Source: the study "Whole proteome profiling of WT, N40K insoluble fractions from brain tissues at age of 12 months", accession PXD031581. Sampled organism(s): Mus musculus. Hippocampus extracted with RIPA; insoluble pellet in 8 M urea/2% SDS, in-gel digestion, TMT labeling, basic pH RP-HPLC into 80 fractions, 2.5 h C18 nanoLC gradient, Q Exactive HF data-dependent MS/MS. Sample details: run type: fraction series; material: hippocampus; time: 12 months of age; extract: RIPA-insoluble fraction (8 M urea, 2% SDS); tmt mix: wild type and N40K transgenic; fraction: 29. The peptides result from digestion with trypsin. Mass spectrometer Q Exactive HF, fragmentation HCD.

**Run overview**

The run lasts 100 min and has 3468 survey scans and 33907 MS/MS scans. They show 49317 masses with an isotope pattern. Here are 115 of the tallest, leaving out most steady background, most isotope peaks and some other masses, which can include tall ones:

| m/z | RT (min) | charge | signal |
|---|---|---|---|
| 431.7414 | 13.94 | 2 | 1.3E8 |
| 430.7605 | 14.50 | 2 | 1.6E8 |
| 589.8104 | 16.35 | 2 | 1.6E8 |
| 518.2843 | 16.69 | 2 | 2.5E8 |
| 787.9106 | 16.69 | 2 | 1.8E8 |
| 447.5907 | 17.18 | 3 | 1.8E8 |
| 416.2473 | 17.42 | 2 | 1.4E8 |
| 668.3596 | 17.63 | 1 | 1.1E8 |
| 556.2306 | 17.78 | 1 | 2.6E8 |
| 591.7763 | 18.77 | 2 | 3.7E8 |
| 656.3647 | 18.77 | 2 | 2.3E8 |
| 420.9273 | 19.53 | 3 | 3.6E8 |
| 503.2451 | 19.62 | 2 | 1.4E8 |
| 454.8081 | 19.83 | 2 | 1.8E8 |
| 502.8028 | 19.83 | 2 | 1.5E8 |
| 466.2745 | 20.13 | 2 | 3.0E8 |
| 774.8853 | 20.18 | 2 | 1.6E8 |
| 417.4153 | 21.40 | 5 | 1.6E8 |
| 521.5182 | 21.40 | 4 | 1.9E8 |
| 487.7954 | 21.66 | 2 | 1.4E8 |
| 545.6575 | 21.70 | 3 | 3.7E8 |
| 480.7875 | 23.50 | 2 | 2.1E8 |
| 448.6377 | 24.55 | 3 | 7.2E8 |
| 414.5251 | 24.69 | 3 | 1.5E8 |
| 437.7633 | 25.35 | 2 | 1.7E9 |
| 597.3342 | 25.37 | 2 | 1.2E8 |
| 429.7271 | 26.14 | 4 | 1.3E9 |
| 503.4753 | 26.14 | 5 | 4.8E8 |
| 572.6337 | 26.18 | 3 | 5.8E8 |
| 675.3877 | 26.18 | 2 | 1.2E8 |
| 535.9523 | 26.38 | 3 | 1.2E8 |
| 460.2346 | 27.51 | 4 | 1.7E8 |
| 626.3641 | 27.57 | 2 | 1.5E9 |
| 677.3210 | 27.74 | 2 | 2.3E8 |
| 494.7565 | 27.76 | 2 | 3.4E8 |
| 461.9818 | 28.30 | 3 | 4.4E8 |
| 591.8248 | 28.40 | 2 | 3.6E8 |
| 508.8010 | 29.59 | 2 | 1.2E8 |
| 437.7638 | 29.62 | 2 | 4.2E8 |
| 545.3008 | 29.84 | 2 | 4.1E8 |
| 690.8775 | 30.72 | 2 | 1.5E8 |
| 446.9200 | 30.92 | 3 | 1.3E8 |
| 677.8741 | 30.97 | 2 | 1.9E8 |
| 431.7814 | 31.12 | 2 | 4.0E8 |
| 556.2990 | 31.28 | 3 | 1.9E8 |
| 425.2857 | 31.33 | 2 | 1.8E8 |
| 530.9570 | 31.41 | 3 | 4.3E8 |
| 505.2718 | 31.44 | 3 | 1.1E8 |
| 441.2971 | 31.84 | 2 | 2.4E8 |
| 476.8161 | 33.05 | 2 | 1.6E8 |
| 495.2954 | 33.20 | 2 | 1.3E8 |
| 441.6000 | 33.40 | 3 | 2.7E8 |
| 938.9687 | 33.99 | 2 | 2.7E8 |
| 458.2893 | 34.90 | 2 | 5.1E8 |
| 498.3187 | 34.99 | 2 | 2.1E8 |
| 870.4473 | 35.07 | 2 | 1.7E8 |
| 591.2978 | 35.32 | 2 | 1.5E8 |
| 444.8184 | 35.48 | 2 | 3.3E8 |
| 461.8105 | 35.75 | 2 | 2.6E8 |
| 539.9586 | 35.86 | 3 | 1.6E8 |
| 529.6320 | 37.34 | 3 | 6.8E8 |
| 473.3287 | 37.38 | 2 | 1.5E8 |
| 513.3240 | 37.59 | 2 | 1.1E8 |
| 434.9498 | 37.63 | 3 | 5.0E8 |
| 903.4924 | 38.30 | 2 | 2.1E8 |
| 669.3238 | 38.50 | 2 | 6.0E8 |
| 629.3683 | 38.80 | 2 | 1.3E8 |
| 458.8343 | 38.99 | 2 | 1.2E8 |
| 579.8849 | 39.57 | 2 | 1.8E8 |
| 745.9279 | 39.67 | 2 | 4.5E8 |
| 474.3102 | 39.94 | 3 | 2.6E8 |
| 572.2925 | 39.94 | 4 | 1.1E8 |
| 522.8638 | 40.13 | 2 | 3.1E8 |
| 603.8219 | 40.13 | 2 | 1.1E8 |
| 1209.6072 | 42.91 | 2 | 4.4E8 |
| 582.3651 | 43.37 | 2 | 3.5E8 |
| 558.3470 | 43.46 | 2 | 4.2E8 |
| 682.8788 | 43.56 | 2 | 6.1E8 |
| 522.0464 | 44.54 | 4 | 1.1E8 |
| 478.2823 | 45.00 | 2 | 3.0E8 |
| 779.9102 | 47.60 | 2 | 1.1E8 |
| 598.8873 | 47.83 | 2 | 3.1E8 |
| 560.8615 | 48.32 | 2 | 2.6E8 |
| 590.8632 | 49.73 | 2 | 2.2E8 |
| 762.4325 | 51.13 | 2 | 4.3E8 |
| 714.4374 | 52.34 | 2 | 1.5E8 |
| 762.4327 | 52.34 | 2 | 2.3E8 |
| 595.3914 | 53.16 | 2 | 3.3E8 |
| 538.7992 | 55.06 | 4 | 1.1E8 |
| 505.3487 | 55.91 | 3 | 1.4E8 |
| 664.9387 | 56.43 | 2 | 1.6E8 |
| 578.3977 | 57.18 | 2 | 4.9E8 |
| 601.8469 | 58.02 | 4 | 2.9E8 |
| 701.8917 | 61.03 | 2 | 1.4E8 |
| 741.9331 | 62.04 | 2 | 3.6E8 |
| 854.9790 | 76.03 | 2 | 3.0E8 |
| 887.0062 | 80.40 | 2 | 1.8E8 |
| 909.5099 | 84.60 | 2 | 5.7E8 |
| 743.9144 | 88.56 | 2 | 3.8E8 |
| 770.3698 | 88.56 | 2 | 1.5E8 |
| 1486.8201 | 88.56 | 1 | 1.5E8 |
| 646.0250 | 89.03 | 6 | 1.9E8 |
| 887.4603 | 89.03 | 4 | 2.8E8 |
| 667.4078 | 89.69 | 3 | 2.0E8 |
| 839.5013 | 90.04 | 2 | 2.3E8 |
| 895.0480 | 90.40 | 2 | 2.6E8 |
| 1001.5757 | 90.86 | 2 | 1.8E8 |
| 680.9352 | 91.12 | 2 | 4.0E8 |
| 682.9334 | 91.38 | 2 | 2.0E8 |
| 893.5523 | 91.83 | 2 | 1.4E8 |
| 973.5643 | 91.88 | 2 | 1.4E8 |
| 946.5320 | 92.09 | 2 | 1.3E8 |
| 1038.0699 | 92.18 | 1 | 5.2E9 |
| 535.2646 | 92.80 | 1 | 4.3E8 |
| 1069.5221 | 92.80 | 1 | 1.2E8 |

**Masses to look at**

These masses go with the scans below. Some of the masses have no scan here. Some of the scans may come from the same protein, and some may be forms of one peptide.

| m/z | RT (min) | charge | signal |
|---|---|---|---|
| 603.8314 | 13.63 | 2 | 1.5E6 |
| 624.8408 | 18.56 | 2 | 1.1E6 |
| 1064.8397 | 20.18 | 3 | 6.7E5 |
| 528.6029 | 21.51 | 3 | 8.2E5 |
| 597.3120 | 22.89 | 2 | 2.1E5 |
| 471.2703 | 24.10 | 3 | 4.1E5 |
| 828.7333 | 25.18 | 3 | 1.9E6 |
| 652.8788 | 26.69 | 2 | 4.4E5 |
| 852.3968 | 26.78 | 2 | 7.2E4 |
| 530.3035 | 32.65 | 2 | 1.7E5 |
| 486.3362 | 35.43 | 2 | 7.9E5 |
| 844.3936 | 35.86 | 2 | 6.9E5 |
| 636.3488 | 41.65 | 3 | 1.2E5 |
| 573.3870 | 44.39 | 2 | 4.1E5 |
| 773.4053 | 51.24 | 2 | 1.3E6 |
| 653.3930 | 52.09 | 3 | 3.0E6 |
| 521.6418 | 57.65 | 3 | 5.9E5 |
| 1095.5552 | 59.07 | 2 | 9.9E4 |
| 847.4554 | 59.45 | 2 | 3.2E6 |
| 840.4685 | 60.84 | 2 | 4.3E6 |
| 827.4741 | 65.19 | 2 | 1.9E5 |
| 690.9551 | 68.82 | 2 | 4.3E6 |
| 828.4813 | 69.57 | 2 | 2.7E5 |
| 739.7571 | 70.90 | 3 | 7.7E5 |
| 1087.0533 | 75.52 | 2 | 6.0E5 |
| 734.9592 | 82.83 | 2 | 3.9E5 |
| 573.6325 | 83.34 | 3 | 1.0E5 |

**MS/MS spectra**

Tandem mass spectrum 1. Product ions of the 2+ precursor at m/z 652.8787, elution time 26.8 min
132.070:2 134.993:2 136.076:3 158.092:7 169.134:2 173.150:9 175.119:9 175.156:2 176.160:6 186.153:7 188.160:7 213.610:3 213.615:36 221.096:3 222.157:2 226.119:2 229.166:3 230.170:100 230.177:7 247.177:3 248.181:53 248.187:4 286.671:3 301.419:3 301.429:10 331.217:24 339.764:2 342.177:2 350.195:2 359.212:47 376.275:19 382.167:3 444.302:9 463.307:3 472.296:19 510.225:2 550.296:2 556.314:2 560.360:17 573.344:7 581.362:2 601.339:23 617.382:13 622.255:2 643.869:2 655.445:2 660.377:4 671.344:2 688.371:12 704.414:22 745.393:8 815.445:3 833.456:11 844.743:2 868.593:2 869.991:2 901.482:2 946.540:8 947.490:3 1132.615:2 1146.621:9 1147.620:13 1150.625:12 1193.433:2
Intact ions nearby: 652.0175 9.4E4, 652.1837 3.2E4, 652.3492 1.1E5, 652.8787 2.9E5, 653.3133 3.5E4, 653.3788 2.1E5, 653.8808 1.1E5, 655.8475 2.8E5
Peak identities:
230.170,tag ion
359.212,b1
331.217,a1
601.339,b3
704.414,y5
376.275,y1
472.296,b2
560.360,y3
617.382,y4
688.371,b4
833.456,y6
444.302,a2
745.393,b5
946.540,y7
573.344,a3
660.377,a4
815.445,y6-H2O
463.307,y2
643.869,precursor-H2O++
Proposed sequence: [TMT6plex]-EIESGPSK[TMT6plex]
Match probability: 99%
Source protein: Microtubule cross-linking factor 3 (Mtcl3, Q6NZL0)

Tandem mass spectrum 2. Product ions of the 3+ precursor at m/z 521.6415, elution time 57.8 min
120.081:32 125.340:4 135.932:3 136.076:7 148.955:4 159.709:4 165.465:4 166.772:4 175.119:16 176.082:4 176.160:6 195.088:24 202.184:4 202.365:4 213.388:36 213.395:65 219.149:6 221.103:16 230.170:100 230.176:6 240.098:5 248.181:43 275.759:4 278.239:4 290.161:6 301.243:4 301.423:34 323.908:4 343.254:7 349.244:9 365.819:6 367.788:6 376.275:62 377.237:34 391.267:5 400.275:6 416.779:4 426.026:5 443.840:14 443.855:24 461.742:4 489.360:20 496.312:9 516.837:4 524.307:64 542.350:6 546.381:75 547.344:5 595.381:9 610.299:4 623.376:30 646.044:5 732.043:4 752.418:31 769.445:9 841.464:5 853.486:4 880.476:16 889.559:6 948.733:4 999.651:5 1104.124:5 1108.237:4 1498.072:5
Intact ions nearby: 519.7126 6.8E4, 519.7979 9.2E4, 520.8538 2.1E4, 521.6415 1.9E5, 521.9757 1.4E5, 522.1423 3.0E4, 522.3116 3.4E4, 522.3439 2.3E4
Peak identities:
230.170,tag ion
546.381,y3
524.307,b2
376.275,y1
377.237,b1
120.081,imm. F
752.418,b4
623.376,b3
195.088,int HG
489.360,y2
880.476,b5
496.312,a2
595.381,a3
349.244,a1
Proposed sequence: [TMT6plex]-FFVEQHGLK[TMT6plex]
Match probability: 99%
Source protein: Centromere protein C (Cenpc, P49452)

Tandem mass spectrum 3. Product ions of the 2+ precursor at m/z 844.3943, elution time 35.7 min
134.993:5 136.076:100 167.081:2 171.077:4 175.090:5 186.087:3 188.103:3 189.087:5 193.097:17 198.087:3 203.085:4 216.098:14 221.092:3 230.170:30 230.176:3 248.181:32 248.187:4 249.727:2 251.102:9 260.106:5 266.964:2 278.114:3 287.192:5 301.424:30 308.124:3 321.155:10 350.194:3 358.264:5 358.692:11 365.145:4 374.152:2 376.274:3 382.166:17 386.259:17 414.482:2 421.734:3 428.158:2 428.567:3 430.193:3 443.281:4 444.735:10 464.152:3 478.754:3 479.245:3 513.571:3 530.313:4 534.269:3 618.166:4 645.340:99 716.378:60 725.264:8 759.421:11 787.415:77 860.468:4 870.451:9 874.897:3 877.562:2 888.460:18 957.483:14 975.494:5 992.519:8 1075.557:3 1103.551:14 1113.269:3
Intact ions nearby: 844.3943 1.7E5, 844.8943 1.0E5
Peak identities:
136.076,imm. Y
645.340,b5
787.415,b7
716.378,b6
230.170,tag ion
888.460,b8
193.097,int GY-CO
386.259,b2
1103.551,b10
216.098,int SQ
957.483,b9-H2O
759.421,a7
251.102,y2-H2O
870.451,b8-H2O
975.494,b9
189.087,int TS
358.264,a2
175.090,int MA-CO
287.192,b1
260.106,int QM
443.281,b3
860.468,a8
365.145,y4-H2O
203.085,int MA
171.077,int TS-H2O
530.313,b4
186.087,int AGG
1075.557,a10
198.087,int SQ-H2O
221.092,int GY
188.103,int SQ-CO
278.114,int GGY
308.124,y3-H2O
Proposed sequence: [TMT6plex]-GVGSN[Deamidated]AATSQMAGGYS
Match probability: 99%
Source protein: Plasmolipin (Pllp, Q9DCU2)

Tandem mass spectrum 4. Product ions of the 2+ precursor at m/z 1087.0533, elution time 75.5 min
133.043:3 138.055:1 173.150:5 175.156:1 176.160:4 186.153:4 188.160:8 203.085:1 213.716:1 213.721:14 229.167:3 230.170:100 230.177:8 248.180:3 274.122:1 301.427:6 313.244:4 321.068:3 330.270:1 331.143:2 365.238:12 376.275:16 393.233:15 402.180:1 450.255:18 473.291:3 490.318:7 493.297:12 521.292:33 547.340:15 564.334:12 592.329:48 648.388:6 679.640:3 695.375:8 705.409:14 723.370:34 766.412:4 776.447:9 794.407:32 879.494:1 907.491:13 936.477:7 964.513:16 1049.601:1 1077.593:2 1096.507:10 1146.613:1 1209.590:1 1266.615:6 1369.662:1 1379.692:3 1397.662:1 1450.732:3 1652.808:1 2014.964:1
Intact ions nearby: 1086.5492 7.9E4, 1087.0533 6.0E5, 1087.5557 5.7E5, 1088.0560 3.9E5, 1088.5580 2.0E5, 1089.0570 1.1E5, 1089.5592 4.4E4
Peak identities:
230.170,tag ion
592.329,b4
723.370,b5
521.292,b3
794.407,b6
450.255,b2
376.275,y1
964.513,b8
393.233,b1
547.340,y3
705.409,y5
907.491,b7
493.297,a3
564.334,a4
365.238,a1
1096.507,y8
776.447,y6
695.375,a5
490.318,y2
936.477,y7
648.388,y4
1266.615,y10
766.412,a6
1379.692,y11
133.043,imm. C(cam)
473.291,y2-NH3
1450.732,y12
321.068,int C[Carbamidomethyl]C[Carbamidomethyl]
331.143,int GIC[Carbamidomethyl]
1077.593,b9
1049.601,a9
879.494,a7
1209.590,y9
274.122,int IC[Carbamidomethyl]
1369.662,a11
1397.662,b11
1652.808,y14
203.085,int AM
Proposed sequence: [TMT6plex]-YGAAMALGIC[Carbamidomethyl]C[Carbamidomethyl]AGTGNK[TMT6plex]
Match probability: 99%
Source protein: 26S proteasome non-ATPase regulatory subunit 1 (Psmd1, Q3TXS7)

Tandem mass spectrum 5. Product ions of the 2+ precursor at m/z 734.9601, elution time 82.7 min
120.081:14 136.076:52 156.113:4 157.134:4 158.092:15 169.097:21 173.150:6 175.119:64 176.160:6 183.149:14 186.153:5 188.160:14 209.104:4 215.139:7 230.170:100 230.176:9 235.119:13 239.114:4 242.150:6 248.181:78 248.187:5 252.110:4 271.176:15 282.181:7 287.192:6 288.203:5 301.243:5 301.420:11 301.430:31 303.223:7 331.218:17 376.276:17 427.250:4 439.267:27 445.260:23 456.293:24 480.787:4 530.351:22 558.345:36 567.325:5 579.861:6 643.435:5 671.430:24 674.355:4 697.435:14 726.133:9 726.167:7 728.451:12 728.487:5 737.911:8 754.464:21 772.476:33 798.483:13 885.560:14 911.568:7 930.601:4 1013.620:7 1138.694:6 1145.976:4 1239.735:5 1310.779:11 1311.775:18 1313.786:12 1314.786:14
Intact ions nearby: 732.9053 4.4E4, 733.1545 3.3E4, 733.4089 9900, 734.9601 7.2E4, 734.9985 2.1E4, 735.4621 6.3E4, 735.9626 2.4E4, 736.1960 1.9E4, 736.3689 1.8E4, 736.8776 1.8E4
Peak identities:
230.170,tag ion
175.119,y1
558.345,b3
772.476,b5
439.267,y4-NH3
456.293,y4
671.430,b4
445.260,b2
530.351,a3
754.464,b5-H2O
169.097,int PA
331.218,b1
158.092,y1-NH3
271.176,y2-NH3
885.560,b6
697.435,y6
798.483,y7
282.181,int PAL
215.139,int LT
303.223,a1
1013.620,b7
911.568,y8
242.150,int LQ
1138.694,y10
567.325,y5-NH3
643.435,a4
288.203,y2
427.250,b2-H2O
Proposed sequence: [TMT6plex]-TNLLTLQPALR
Match probability: 99%
Source protein: Kinesin-like protein KIFC3 (Kifc3, O35231)

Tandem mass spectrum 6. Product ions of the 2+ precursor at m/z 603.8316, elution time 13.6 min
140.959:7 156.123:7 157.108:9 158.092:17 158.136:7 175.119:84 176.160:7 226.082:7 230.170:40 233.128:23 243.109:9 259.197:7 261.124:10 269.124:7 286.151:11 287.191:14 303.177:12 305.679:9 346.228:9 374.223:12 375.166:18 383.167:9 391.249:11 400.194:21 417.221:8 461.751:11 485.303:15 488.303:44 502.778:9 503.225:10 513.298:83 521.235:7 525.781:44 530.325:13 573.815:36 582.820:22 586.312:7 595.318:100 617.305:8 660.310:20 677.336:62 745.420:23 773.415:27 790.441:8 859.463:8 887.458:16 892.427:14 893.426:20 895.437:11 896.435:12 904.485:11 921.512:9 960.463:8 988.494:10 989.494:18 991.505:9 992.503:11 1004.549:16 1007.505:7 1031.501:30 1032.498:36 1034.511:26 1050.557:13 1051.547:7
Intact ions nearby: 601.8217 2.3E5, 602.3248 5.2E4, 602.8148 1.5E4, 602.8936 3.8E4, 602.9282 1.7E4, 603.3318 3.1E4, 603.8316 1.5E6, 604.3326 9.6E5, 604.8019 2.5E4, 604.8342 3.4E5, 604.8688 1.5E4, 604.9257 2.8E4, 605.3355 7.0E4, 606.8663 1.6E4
Peak identities:
595.318,precursor-NH3++
175.119,y1
513.298,b3-NH3
677.336,y5
230.170,tag ion
773.415,b5-NH3
233.128,int PY-CO
400.194,y3-NH3
660.310,y5-NH3
375.166,int PYN
158.092,y1-NH3
887.458,b6-NH3
287.191,b1
530.325,b3
374.223,b2
303.177,y2
904.485,b6
286.151,y2-NH3
503.225,int PYNQ
261.124,int PY
243.109,int NQ
305.679,b4-NH3++
346.228,a2
157.108,y1-H2O
790.441,b5
417.221,y3
259.197,a1
Proposed sequence: [TMT6plex]-GSRPYNQR
Match probability: 99%
Source protein: Plasmolipin (Pllp, Q9DCU2)

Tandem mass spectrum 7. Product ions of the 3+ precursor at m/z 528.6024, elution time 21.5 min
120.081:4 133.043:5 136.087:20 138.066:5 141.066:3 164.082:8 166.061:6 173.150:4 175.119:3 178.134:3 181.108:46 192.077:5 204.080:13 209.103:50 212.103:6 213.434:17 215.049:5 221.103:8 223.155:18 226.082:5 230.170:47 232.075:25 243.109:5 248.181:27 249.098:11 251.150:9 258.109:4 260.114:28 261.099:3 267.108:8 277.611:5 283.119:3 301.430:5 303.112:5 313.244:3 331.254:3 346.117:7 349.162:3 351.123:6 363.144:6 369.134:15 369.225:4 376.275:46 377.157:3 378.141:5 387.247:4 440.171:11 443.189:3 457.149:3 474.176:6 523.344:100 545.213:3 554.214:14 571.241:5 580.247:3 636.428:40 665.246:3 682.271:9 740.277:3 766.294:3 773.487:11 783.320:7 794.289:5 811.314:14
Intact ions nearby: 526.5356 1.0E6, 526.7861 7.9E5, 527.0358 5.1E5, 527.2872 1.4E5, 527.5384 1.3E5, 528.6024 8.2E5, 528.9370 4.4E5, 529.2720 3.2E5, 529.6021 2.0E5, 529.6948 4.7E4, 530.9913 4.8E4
Peak identities:
523.344,y2
209.103,b2
230.170,tag ion
376.275,y1
181.108,a2
636.428,y3
232.075,int AC[Carbamidomethyl]
223.155,int HI-CO
369.134,b3
554.214,b5
811.314,b7
204.080,int AC[Carbamidomethyl]-CO
440.171,b4
773.487,y4
249.098,int EH-H2O
251.150,int HI
682.271,b6
267.108,int EH
346.117,int C[Carbamidomethyl]AN
783.320,a7
474.176,int C[Carbamidomethyl]ANQ
351.123,b3-H2O
243.109,int NQ
133.043,imm. C(cam)
277.611,b5++
794.289,b7-NH3
303.112,int AC[Carbamidomethyl]A
387.247,y4++
258.109,int QE
120.081,imm. F
665.246,b6-NH3
443.189,int ANQE
Proposed sequence: HAC[Carbamidomethyl]ANQEHIFK[TMT6plex]
Match probability: 99%
Source protein: Agrin (Agrn, A2ASQ1)

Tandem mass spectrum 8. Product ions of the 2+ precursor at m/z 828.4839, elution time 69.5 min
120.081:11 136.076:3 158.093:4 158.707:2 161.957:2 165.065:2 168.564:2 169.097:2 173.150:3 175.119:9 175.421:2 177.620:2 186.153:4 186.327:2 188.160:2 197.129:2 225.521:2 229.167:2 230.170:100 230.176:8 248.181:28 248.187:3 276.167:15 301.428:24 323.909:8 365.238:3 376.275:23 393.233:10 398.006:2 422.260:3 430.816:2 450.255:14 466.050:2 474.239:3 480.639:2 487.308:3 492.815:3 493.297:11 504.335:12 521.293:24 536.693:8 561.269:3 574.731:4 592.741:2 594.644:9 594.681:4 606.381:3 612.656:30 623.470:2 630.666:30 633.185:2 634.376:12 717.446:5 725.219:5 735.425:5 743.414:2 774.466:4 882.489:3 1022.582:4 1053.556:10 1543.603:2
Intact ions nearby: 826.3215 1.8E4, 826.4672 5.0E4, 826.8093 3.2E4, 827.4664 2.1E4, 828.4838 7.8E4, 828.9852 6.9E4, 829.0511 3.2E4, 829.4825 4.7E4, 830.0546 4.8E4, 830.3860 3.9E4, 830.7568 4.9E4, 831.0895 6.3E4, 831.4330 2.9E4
Peak identities:
230.170,tag ion
521.293,b3
376.275,y1
450.255,b2
504.335,y2
634.376,b4
493.297,a3
120.081,imm. F
1053.556,b8
393.233,b1
717.446,y4
735.425,b5
1022.582,y7
774.466,y5
606.381,a4
487.308,y2-NH3
365.238,a1
422.260,a2
882.489,b6
136.076,imm. Y
Proposed sequence: [TMT6plex]-YGAITFGNVQK[TMT6plex]
Match probability: 99%
Source protein: ATP-binding cassette sub-family A member 2 (Abca2, P41234)

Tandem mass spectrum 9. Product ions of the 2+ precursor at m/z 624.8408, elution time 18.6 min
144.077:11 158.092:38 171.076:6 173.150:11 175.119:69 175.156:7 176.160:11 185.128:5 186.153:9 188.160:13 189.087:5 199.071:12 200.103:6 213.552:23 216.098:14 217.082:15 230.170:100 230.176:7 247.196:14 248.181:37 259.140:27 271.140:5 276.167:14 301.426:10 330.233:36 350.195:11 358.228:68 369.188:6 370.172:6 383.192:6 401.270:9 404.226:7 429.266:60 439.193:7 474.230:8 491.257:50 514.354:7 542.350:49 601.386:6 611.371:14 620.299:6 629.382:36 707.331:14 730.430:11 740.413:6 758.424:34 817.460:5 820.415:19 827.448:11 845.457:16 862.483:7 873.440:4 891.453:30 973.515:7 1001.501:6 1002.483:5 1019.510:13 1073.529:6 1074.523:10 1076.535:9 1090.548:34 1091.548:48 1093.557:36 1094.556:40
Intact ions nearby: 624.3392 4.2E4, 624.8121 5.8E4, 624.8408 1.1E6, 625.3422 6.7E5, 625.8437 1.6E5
Peak identities:
230.170,tag ion
175.119,y1
358.228,b1
429.266,b2
491.257,y4
542.350,b3
158.092,y1-NH3
629.382,b4
330.233,a1
758.424,b5
891.453,y8
259.140,y2-NH3
820.415,y7
845.457,b6
217.082,int SE
707.331,y6
611.371,b4-H2O
276.167,y2
216.098,int SQ
199.071,int SE-H2O
730.430,a5
827.448,b6-H2O
401.270,a2
474.230,y4-NH3
514.354,a3
973.515,b7
404.226,y3
620.299,y5
601.386,a4
740.413,b5-H2O
185.128,int AL
189.087,int SE-CO
817.460,a6
873.440,y8-H2O
Proposed sequence: [TMT6plex]-QALSESQTR
Match probability: 99%
Source protein: Kinesin-like protein KIFC3 (Kifc3, O35231)

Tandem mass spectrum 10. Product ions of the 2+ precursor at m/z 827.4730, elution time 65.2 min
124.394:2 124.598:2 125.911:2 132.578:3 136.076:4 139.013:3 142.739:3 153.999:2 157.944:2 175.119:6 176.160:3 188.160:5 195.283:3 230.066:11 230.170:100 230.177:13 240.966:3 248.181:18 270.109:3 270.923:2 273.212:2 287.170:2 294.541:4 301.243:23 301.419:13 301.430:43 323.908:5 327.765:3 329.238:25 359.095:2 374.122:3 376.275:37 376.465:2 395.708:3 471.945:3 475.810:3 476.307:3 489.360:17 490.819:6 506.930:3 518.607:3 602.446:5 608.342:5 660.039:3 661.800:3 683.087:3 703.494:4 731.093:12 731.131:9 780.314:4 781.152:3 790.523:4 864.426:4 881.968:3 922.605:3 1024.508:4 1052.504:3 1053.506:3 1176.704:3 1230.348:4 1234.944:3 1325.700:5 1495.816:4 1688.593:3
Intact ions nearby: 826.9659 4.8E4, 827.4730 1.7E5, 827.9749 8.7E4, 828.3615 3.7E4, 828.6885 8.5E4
Peak identities:
230.170,tag ion
376.275,y1
329.238,b1
301.243,a1
489.360,y2
1325.700,y9
608.342,a3
602.446,y3
864.426,b5
1024.508,a7
790.523,y5
703.494,y4
1053.506,b7 isotope
1052.504,b7
476.307,b2
Proposed sequence: [TMT6plex]-VFC[Carbamidomethyl]NNSTLIK[TMT6plex]
Match probability: 99%
Source protein: Zinc finger protein 809 (Zfp809, G3X9G7)

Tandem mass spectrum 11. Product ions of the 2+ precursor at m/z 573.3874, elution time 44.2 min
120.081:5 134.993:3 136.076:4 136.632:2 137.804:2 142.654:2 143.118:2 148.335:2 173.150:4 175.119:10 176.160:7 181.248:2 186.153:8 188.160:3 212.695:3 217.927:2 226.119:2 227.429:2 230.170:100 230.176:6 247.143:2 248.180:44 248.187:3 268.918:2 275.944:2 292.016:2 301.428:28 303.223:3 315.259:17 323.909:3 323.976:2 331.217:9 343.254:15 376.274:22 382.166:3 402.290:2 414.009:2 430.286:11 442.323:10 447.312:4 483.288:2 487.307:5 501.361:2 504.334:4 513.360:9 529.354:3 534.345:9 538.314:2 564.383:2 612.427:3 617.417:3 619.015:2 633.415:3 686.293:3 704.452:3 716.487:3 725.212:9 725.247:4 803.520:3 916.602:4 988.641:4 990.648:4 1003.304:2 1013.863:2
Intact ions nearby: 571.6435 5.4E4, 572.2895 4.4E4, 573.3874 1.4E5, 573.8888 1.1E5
Peak identities:
230.170,tag ion
376.274,y1
315.259,a1
343.254,b1
430.286,y2-NH3
442.323,b2
513.360,b3
534.345,y3
447.312,y2
704.452,y5
803.520,y6
612.427,b4
633.415,y4
564.383,precursor-H2O++
Proposed sequence: [TMT6plex]-IVAVSAK[TMT6plex]
Match probability: 99%
Source protein: Cyclin-dependent kinase 5 activator 1 (Cdk5r1, P61809)

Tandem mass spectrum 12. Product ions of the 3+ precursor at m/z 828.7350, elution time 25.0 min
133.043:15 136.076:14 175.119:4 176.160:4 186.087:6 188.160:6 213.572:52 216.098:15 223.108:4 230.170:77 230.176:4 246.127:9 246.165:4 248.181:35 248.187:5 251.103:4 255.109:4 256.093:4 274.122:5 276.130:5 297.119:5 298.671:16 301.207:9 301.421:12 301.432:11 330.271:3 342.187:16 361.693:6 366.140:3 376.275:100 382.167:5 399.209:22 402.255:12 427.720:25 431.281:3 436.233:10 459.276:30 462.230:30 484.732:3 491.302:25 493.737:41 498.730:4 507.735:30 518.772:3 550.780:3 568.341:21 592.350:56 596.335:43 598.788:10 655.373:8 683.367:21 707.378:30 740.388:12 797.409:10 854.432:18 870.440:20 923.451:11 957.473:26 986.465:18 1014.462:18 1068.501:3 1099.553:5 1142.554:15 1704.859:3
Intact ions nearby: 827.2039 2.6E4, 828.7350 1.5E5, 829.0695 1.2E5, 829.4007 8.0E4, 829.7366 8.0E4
Peak identities:
376.275,y1
230.170,tag ion
592.350,y3
596.335,b4
507.735,b9++
459.276,b3
707.378,y4
957.473,y6
427.720,b8++
491.302,y2
399.209,b7++
568.341,a4
683.367,b5
870.440,y5
1014.462,b9
986.465,a9
854.432,b8
342.187,b5++
298.671,b4++
133.043,imm. C(cam)
1142.554,y8
216.098,int SQ
136.076,imm. Y
402.255,b2
740.388,b6
598.788,b11-H2O++
797.409,b7
246.127,int C[Carbamidomethyl]I-CO
301.207,b1
655.373,a5
186.087,int QG
361.693,b6-H2O++
274.122,int C[Carbamidomethyl]I
223.108,int SY-CO
498.730,b9-H2O++
251.103,int SY
1068.501,y7-NH3
431.281,a3
Proposed sequence: [TMT6plex]-ATGHSGGGC[Carbamidomethyl]ISQGQSYDTDK[TMT6plex]
Match probability: 99%
Source protein: Ketosamine-3-kinase (Fn3krp, Q8K274)

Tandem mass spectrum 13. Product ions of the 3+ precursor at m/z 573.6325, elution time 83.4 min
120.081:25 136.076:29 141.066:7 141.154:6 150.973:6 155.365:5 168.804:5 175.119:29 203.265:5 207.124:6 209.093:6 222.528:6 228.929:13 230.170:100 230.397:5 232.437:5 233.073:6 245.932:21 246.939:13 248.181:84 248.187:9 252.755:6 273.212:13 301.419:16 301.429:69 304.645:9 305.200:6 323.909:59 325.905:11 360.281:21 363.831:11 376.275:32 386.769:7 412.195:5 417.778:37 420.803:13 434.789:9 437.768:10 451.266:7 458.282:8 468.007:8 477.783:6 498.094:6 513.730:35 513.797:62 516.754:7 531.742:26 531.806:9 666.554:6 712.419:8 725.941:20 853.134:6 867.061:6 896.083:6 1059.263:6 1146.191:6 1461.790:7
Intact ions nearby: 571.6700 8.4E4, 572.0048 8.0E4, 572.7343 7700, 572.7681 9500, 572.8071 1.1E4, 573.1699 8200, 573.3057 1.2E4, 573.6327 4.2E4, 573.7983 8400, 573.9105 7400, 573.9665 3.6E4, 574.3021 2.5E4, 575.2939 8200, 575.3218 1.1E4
Peak identities: no ion series assigned
Proposed sequence: no peptide assigned

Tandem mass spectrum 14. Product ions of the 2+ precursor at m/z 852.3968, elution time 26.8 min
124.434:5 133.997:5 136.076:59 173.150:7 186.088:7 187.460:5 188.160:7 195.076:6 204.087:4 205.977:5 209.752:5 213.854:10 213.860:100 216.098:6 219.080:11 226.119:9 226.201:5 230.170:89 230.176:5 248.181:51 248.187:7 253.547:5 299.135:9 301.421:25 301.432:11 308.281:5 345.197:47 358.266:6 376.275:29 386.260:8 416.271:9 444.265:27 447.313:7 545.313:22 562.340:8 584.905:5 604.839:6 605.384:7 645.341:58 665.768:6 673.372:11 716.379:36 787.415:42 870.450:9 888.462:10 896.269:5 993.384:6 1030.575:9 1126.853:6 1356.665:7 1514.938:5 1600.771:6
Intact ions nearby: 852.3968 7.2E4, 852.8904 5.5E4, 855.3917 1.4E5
Peak identities: no ion series assigned
Proposed sequence: unknown

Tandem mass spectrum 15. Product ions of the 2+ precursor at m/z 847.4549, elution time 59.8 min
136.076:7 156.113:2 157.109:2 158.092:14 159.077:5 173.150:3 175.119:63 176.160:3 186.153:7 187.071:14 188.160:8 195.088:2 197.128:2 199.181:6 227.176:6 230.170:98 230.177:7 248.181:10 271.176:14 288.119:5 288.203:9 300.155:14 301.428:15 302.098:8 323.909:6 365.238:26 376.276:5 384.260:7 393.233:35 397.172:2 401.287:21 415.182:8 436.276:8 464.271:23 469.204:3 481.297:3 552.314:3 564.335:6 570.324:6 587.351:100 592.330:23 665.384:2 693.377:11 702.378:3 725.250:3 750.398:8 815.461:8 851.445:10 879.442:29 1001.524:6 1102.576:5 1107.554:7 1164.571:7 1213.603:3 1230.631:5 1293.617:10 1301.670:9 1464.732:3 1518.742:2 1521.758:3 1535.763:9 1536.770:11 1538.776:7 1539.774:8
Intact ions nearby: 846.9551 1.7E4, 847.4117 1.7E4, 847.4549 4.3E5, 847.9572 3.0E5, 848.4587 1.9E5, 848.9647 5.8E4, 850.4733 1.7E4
Peak identities:
587.351,y5
230.170,tag ion
175.119,y1
393.233,b1
879.442,b6
365.238,a1
464.271,b2
592.330,b3
401.287,y3
300.155,int GEI
187.071,int GE
158.092,y1-NH3
271.176,y2-NH3
693.377,b4
851.445,a6
1293.617,b10
1301.670,y12
288.203,y2
415.182,int GEID
436.276,a2
815.461,y7
750.398,b5
302.098,int DGE
384.260,y3-NH3
1107.554,b8
136.076,imm. Y
1164.571,b9
199.181,int LL-CO
564.335,a3
1001.524,y9
570.324,y5-NH3
227.176,int LL
159.077,int TG
1230.631,y11
288.119,int TGE
1102.576,y10
702.378,y6
1213.603,y11-NH3
665.384,a4
157.109,y1-H2O
Proposed sequence: [TMT6plex]-YAQTGEIDGELLR
Match probability: 99%
Source protein: Microtubule cross-linking factor 3 (Mtcl3, Q6NZL0)

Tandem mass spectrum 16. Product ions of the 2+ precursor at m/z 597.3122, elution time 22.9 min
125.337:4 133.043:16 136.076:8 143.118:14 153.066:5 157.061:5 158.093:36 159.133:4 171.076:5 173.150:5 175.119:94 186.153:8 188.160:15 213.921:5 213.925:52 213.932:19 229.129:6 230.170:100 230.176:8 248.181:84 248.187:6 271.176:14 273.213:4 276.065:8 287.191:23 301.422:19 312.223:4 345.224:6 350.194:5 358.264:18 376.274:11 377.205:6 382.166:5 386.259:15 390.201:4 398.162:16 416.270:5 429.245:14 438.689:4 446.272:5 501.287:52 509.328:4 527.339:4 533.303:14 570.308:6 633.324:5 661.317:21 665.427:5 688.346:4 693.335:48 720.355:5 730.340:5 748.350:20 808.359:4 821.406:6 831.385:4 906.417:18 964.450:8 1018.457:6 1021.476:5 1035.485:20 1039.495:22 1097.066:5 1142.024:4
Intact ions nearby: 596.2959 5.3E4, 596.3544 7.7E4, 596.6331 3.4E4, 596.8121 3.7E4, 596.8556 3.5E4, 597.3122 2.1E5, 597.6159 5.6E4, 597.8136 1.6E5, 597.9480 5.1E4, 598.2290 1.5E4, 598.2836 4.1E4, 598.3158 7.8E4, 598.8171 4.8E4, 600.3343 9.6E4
Peak identities:
230.170,tag ion
175.119,y1
501.287,b3
693.335,y6
158.093,y1-NH3
287.191,b1
661.317,b4
748.350,b5
358.264,a2
906.417,b7
133.043,imm. C(cam)
386.259,b2
271.176,y2-NH3
429.245,y4-NH3
533.303,y5
276.065,int DC[Carbamidomethyl]
345.224,y3
633.324,a4
730.340,b5-H2O
446.272,y4
720.355,a5
808.359,y7
831.385,b6-H2O
Proposed sequence: [TMT6plex]-GVDC[Carbamidomethyl]STGLR
Match probability: 99%
Source protein: Kinesin-like protein KIFC3 (Kifc3, O35231)

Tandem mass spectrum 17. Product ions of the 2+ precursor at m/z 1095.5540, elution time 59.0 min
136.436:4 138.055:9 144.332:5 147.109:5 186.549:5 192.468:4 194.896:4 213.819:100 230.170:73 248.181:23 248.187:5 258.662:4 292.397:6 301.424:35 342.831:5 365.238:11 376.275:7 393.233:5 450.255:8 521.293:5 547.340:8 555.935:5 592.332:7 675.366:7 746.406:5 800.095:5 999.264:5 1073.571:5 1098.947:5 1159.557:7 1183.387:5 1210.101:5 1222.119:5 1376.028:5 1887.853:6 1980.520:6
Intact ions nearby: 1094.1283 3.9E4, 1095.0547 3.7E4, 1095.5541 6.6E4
Peak identities:
230.170,tag ion
365.238,a1
547.340,y3
450.255,b2
592.332,b4
675.366,b5-CH4SO
376.275,y1
521.293,b3
746.406,b6-CH4SO
393.233,b1
Proposed sequence: [TMT6plex]-YGAAM[Oxidation]ALGIC[Carbamidomethyl]C[Carbamidomethyl]AGTGNK[TMT6plex] isolated at M+1
Match probability: 85%
Source protein: 26S proteasome non-ATPase regulatory subunit 1 (Psmd1, Q3TXS7)

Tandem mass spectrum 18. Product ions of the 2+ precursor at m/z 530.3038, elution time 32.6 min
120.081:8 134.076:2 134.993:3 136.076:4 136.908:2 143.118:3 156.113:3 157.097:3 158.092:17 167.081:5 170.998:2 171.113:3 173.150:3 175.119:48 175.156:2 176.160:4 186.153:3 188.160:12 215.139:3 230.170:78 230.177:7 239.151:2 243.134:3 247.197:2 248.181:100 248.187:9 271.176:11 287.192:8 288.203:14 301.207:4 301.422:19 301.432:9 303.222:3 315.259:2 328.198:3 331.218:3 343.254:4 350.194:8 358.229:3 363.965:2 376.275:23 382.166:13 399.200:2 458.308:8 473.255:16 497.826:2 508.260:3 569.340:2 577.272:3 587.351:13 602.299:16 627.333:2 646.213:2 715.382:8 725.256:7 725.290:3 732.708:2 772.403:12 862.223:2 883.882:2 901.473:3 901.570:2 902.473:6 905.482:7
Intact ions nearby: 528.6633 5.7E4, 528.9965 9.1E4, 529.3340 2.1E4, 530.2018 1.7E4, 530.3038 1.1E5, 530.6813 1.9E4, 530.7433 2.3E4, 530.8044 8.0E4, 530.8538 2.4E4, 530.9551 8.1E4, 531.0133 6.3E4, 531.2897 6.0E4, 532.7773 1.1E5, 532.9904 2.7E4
Peak identities:
230.170,tag ion
175.119,y1
158.092,y1-NH3
602.299,b4
473.255,b3
288.203,y2
587.351,y5
772.403,b6
271.176,y2-NH3
287.192,b1
458.308,y4
715.382,b5
328.198,y3-NH3
358.229,b2
569.340,y5-H2O
Proposed sequence: [TMT6plex]-GADELGLR
Match probability: 99%
Source protein: Anoctamin-8 (Ano8, Q6PB70)

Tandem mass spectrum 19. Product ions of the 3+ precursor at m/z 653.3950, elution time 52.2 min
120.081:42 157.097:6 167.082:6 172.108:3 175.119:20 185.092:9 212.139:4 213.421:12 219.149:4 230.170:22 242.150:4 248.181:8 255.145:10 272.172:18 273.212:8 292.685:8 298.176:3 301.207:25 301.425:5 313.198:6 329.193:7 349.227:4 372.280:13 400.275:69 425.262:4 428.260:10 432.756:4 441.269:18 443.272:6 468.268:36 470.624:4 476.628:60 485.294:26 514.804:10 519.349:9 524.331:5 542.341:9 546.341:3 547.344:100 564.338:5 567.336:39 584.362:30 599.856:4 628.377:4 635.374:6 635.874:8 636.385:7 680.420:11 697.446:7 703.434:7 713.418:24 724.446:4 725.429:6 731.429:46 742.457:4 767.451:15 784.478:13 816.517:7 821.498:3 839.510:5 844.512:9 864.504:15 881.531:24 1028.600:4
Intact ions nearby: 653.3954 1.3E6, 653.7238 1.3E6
Peak identities:
567.336,y4-NH3
584.362,y4
301.207,b1
713.418,y12-H2O++
175.119,y1
272.172,y2
767.451,y6-NH3
784.478,y6
680.420,y5-NH3
255.145,y2-NH3
428.260,y3
273.212,a1
292.685,y4++
697.446,y5
349.227,y5++
Proposed sequence: [TMT6plex]-ATLIQSPPHSLRRPR
Match probability: 40%
Could also be: [TMT6plex]-ATLIQSPHPSLRRPR, probability 5%
Two adjacent residues could be the other way round.
Source protein: Uncharacterized protein (Gm10382, Q3V0T5), if the peptide is right

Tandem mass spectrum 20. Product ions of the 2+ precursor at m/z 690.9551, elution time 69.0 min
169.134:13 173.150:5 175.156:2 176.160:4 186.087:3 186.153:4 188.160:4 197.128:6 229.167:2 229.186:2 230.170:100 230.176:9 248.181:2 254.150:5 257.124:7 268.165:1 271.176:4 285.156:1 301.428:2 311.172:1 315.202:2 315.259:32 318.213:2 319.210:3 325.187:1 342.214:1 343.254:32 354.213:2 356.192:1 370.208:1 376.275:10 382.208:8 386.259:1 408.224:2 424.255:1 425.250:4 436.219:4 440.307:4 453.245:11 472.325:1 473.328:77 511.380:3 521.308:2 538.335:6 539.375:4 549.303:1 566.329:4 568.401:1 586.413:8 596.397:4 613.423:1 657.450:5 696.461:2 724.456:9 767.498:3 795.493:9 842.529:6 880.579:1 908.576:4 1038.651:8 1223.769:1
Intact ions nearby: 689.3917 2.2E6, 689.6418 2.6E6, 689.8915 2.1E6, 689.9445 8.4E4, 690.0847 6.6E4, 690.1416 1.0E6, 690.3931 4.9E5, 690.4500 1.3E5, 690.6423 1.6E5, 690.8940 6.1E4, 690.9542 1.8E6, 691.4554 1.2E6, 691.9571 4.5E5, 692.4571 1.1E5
Peak identities:
230.170,tag ion
473.328,y2
343.254,b1
315.259,a1
169.134,int PV-CO
453.245,int PVGQA
376.275,y1
795.493,b6
724.456,b5
1038.651,y8
586.413,y3
382.208,int PVGQ
257.124,int GQA
197.128,int PV
842.529,y6
657.450,y4
254.150,int PVG
539.375,b3
566.329,int PVGQAL
596.397,b4
440.307,b2
908.576,b7
186.087,int GQ
511.380,a3
767.498,a6
696.461,a5
370.208,int GQAL
285.156,int VGQ
880.579,a7
356.192,int VGQA
568.401,y3-H2O
Proposed sequence: [TMT6plex]-LPVGQALPK[TMT6plex]
Match probability: 99%
Source protein: Agrin (Agrn, A2ASQ1)

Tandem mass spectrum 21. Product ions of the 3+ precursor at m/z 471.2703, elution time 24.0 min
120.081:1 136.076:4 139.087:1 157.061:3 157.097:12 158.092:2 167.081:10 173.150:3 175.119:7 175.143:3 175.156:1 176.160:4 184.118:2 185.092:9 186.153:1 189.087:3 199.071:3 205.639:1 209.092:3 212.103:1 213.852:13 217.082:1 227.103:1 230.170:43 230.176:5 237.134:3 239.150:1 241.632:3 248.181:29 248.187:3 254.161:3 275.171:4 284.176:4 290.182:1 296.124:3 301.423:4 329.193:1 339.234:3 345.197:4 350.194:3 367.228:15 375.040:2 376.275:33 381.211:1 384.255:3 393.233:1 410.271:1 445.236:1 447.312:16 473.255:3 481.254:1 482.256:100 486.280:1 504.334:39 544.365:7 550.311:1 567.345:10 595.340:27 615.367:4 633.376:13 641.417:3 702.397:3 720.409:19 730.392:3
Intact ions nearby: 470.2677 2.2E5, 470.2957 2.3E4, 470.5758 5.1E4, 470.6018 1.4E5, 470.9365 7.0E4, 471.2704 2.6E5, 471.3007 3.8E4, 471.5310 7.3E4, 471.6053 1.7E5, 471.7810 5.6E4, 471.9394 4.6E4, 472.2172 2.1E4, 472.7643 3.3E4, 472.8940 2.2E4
Peak identities:
482.256,b2
230.170,tag ion
504.334,y3
376.275,y1
595.340,b3
720.409,y5
447.312,y2
367.228,b1
633.376,y4
157.097,int PS-CO
167.081,int PS-H2O
567.345,a3
185.092,int PS
615.367,y4-H2O
241.632,b2++
339.234,a1
702.397,y5-H2O
189.087,int SE-CO
199.071,int SE-H2O
184.118,b1++
381.211,b5-H2O++
217.082,int SE
Proposed sequence: [TMT6plex]-HDLPSEGAK[TMT6plex]
Match probability: 99%
Source protein: E3 ubiquitin-protein ligase CBL-B (Cblb, Q3TTA7)

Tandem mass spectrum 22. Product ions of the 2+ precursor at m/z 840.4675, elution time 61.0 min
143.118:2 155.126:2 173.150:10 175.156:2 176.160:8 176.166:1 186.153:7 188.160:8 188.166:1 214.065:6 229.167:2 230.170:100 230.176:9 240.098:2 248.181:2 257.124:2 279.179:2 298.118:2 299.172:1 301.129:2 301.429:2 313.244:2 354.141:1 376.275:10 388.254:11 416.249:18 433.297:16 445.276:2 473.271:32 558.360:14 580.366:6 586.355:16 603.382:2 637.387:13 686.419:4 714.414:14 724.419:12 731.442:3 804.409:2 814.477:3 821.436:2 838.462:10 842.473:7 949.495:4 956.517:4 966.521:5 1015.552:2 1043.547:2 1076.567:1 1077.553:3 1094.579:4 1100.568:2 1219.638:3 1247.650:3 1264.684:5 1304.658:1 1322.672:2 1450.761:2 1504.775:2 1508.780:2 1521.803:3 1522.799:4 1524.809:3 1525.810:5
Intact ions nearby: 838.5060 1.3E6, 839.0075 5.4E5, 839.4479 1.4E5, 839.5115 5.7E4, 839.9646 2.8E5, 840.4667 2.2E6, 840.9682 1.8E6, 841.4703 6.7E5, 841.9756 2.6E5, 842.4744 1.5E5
Peak identities:
230.170,tag ion
473.271,b2
416.249,b1
586.355,b3
433.297,y2
714.414,b4
558.360,a3
637.387,y4
724.419,y5
388.254,a1
838.462,y6
376.275,y1
842.473,b5
580.366,y3
1264.684,y10
966.521,y7
686.419,a4
1094.579,y8
956.517,b6
949.495,y7-NH3
1077.553,y8-NH3
814.477,a5
821.436,y6-NH3
257.124,int QQ
445.276,a2
1043.547,b7
1100.568,b8
1015.552,a7
1076.567,y8-H2O
1304.658,b10
299.172,int GIQ
Proposed sequence: [TMT6plex]-WGIQQNSGFGK[TMT6plex]
Match probability: 99%
Source protein: UAP56-interacting factor (Fyttd1, Q91Z49)

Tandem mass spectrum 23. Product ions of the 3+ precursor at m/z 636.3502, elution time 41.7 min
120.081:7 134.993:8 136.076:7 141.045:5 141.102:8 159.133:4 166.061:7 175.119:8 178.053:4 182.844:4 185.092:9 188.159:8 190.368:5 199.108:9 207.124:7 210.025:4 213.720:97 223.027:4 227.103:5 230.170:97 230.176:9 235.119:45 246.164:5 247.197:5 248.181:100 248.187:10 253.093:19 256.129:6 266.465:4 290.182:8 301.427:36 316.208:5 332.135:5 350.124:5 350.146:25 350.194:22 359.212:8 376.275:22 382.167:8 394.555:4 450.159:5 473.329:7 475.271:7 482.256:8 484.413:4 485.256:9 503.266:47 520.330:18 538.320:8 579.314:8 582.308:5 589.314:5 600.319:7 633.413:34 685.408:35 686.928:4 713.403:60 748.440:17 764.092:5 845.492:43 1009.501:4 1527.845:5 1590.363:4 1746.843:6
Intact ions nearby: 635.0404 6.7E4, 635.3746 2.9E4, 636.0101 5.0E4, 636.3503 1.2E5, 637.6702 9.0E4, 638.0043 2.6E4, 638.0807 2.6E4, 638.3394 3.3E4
Peak identities:
230.170,tag ion
713.403,b5
503.266,b3
845.492,y6
685.408,a5
633.413,y4
350.146,int PHD
376.275,y1
520.330,y3
748.440,y5
485.256,b3-H2O
359.212,b1
475.271,a3
600.319,b4
582.308,b4-H2O
Proposed sequence: [TMT6plex]-EGSPIPHDPDLGSK[TMT6plex]
Match probability: 99%
Source protein: Forkhead box protein K1 (Foxk1, P42128)

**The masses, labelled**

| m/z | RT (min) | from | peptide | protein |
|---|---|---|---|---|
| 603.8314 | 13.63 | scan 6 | [TMT6plex]-GSRPYNQR | Pllp |
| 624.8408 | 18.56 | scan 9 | [TMT6plex]-QALSESQTR | Kifc3 |
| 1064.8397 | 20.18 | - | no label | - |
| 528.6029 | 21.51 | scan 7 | HAC[Carbamidomethyl]ANQEHIFK[TMT6plex] | Agrn |
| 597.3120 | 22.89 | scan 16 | [TMT6plex]-GVDC[Carbamidomethyl]STGLR | Kifc3 |
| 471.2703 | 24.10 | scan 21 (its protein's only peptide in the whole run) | [TMT6plex]-HDLPSEGAK[TMT6plex] | Cblb (rests on one peptide) |
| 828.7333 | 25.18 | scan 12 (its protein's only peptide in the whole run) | [TMT6plex]-ATGHSGGGC[Carbamidomethyl]ISQGQSYDTDK[TMT6plex] | Fn3krp (rests on one peptide) |
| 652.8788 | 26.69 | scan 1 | [TMT6plex]-EIESGPSK[TMT6plex] | Mtcl3 |
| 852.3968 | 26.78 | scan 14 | no label | - |
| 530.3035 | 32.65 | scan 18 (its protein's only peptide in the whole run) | [TMT6plex]-GADELGLR | Ano8 (rests on one peptide) |
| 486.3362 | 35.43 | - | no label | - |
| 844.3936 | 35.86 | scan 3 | [TMT6plex]-GVGSN[Deamidated]AATSQMAGGYS | Pllp |
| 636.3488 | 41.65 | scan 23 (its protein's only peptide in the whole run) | [TMT6plex]-EGSPIPHDPDLGSK[TMT6plex] | Foxk1 (rests on one peptide) |
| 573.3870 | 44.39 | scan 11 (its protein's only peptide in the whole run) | [TMT6plex]-IVAVSAK[TMT6plex] | Cdk5r1 (rests on one peptide) |
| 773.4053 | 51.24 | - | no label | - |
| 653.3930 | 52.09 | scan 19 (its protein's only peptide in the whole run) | [TMT6plex]-ATLIQSPPHSLRRPR (only a guess) | Uncharacterized protein (Q3V0T5), if the peptide is right (rests on one peptide) |
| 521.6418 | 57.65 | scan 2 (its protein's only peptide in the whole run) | [TMT6plex]-FFVEQHGLK[TMT6plex] | Cenpc (rests on one peptide) |
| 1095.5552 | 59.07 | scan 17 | [TMT6plex]-YGAAM[Oxidation]ALGIC[Carbamidomethyl]C[Carbamidomethyl]AGTGNK[TMT6plex] isolated at M+1 | Psmd1 |
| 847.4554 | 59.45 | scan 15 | [TMT6plex]-YAQTGEIDGELLR | Mtcl3 |
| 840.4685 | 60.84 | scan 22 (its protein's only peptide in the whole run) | [TMT6plex]-WGIQQNSGFGK[TMT6plex] | Fyttd1 (rests on one peptide) |
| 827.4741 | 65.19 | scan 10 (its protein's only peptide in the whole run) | [TMT6plex]-VFC[Carbamidomethyl]NNSTLIK[TMT6plex] | Zfp809 (rests on one peptide) |
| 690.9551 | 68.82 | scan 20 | [TMT6plex]-LPVGQALPK[TMT6plex] | Agrn |
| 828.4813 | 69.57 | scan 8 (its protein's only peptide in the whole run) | [TMT6plex]-YGAITFGNVQK[TMT6plex] | Abca2 (rests on one peptide) |
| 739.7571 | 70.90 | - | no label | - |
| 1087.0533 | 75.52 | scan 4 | [TMT6plex]-YGAAMALGIC[Carbamidomethyl]C[Carbamidomethyl]AGTGNK[TMT6plex] | Psmd1 |
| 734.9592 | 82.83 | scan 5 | [TMT6plex]-TNLLTLQPALR | Kifc3 |
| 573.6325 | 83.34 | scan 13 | no label | - |

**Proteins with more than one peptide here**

- Scans 1 and 15: 2 peptides of Microtubule cross-linking factor 3 (Mtcl3, Q6NZL0). These scans cover residues 149-156 and 421-433 of its 945 residues.
- Scans 3 and 6: 2 peptides of Plasmolipin (Pllp, Q9DCU2). These scans cover residues 133-140 and 167-182 of its 182 residues.
- Scans 5, 9 and 16: 3 peptides of Kinesin-like protein KIFC3 (Kifc3, O35231). These scans cover residues 268-276, 364-374 and 655-663 of its 824 residues.
- Scans 7 and 20: 2 peptides of Agrin (Agrn, A2ASQ1). These scans cover residues 196-206 and 1904-1912 of its 1950 residues.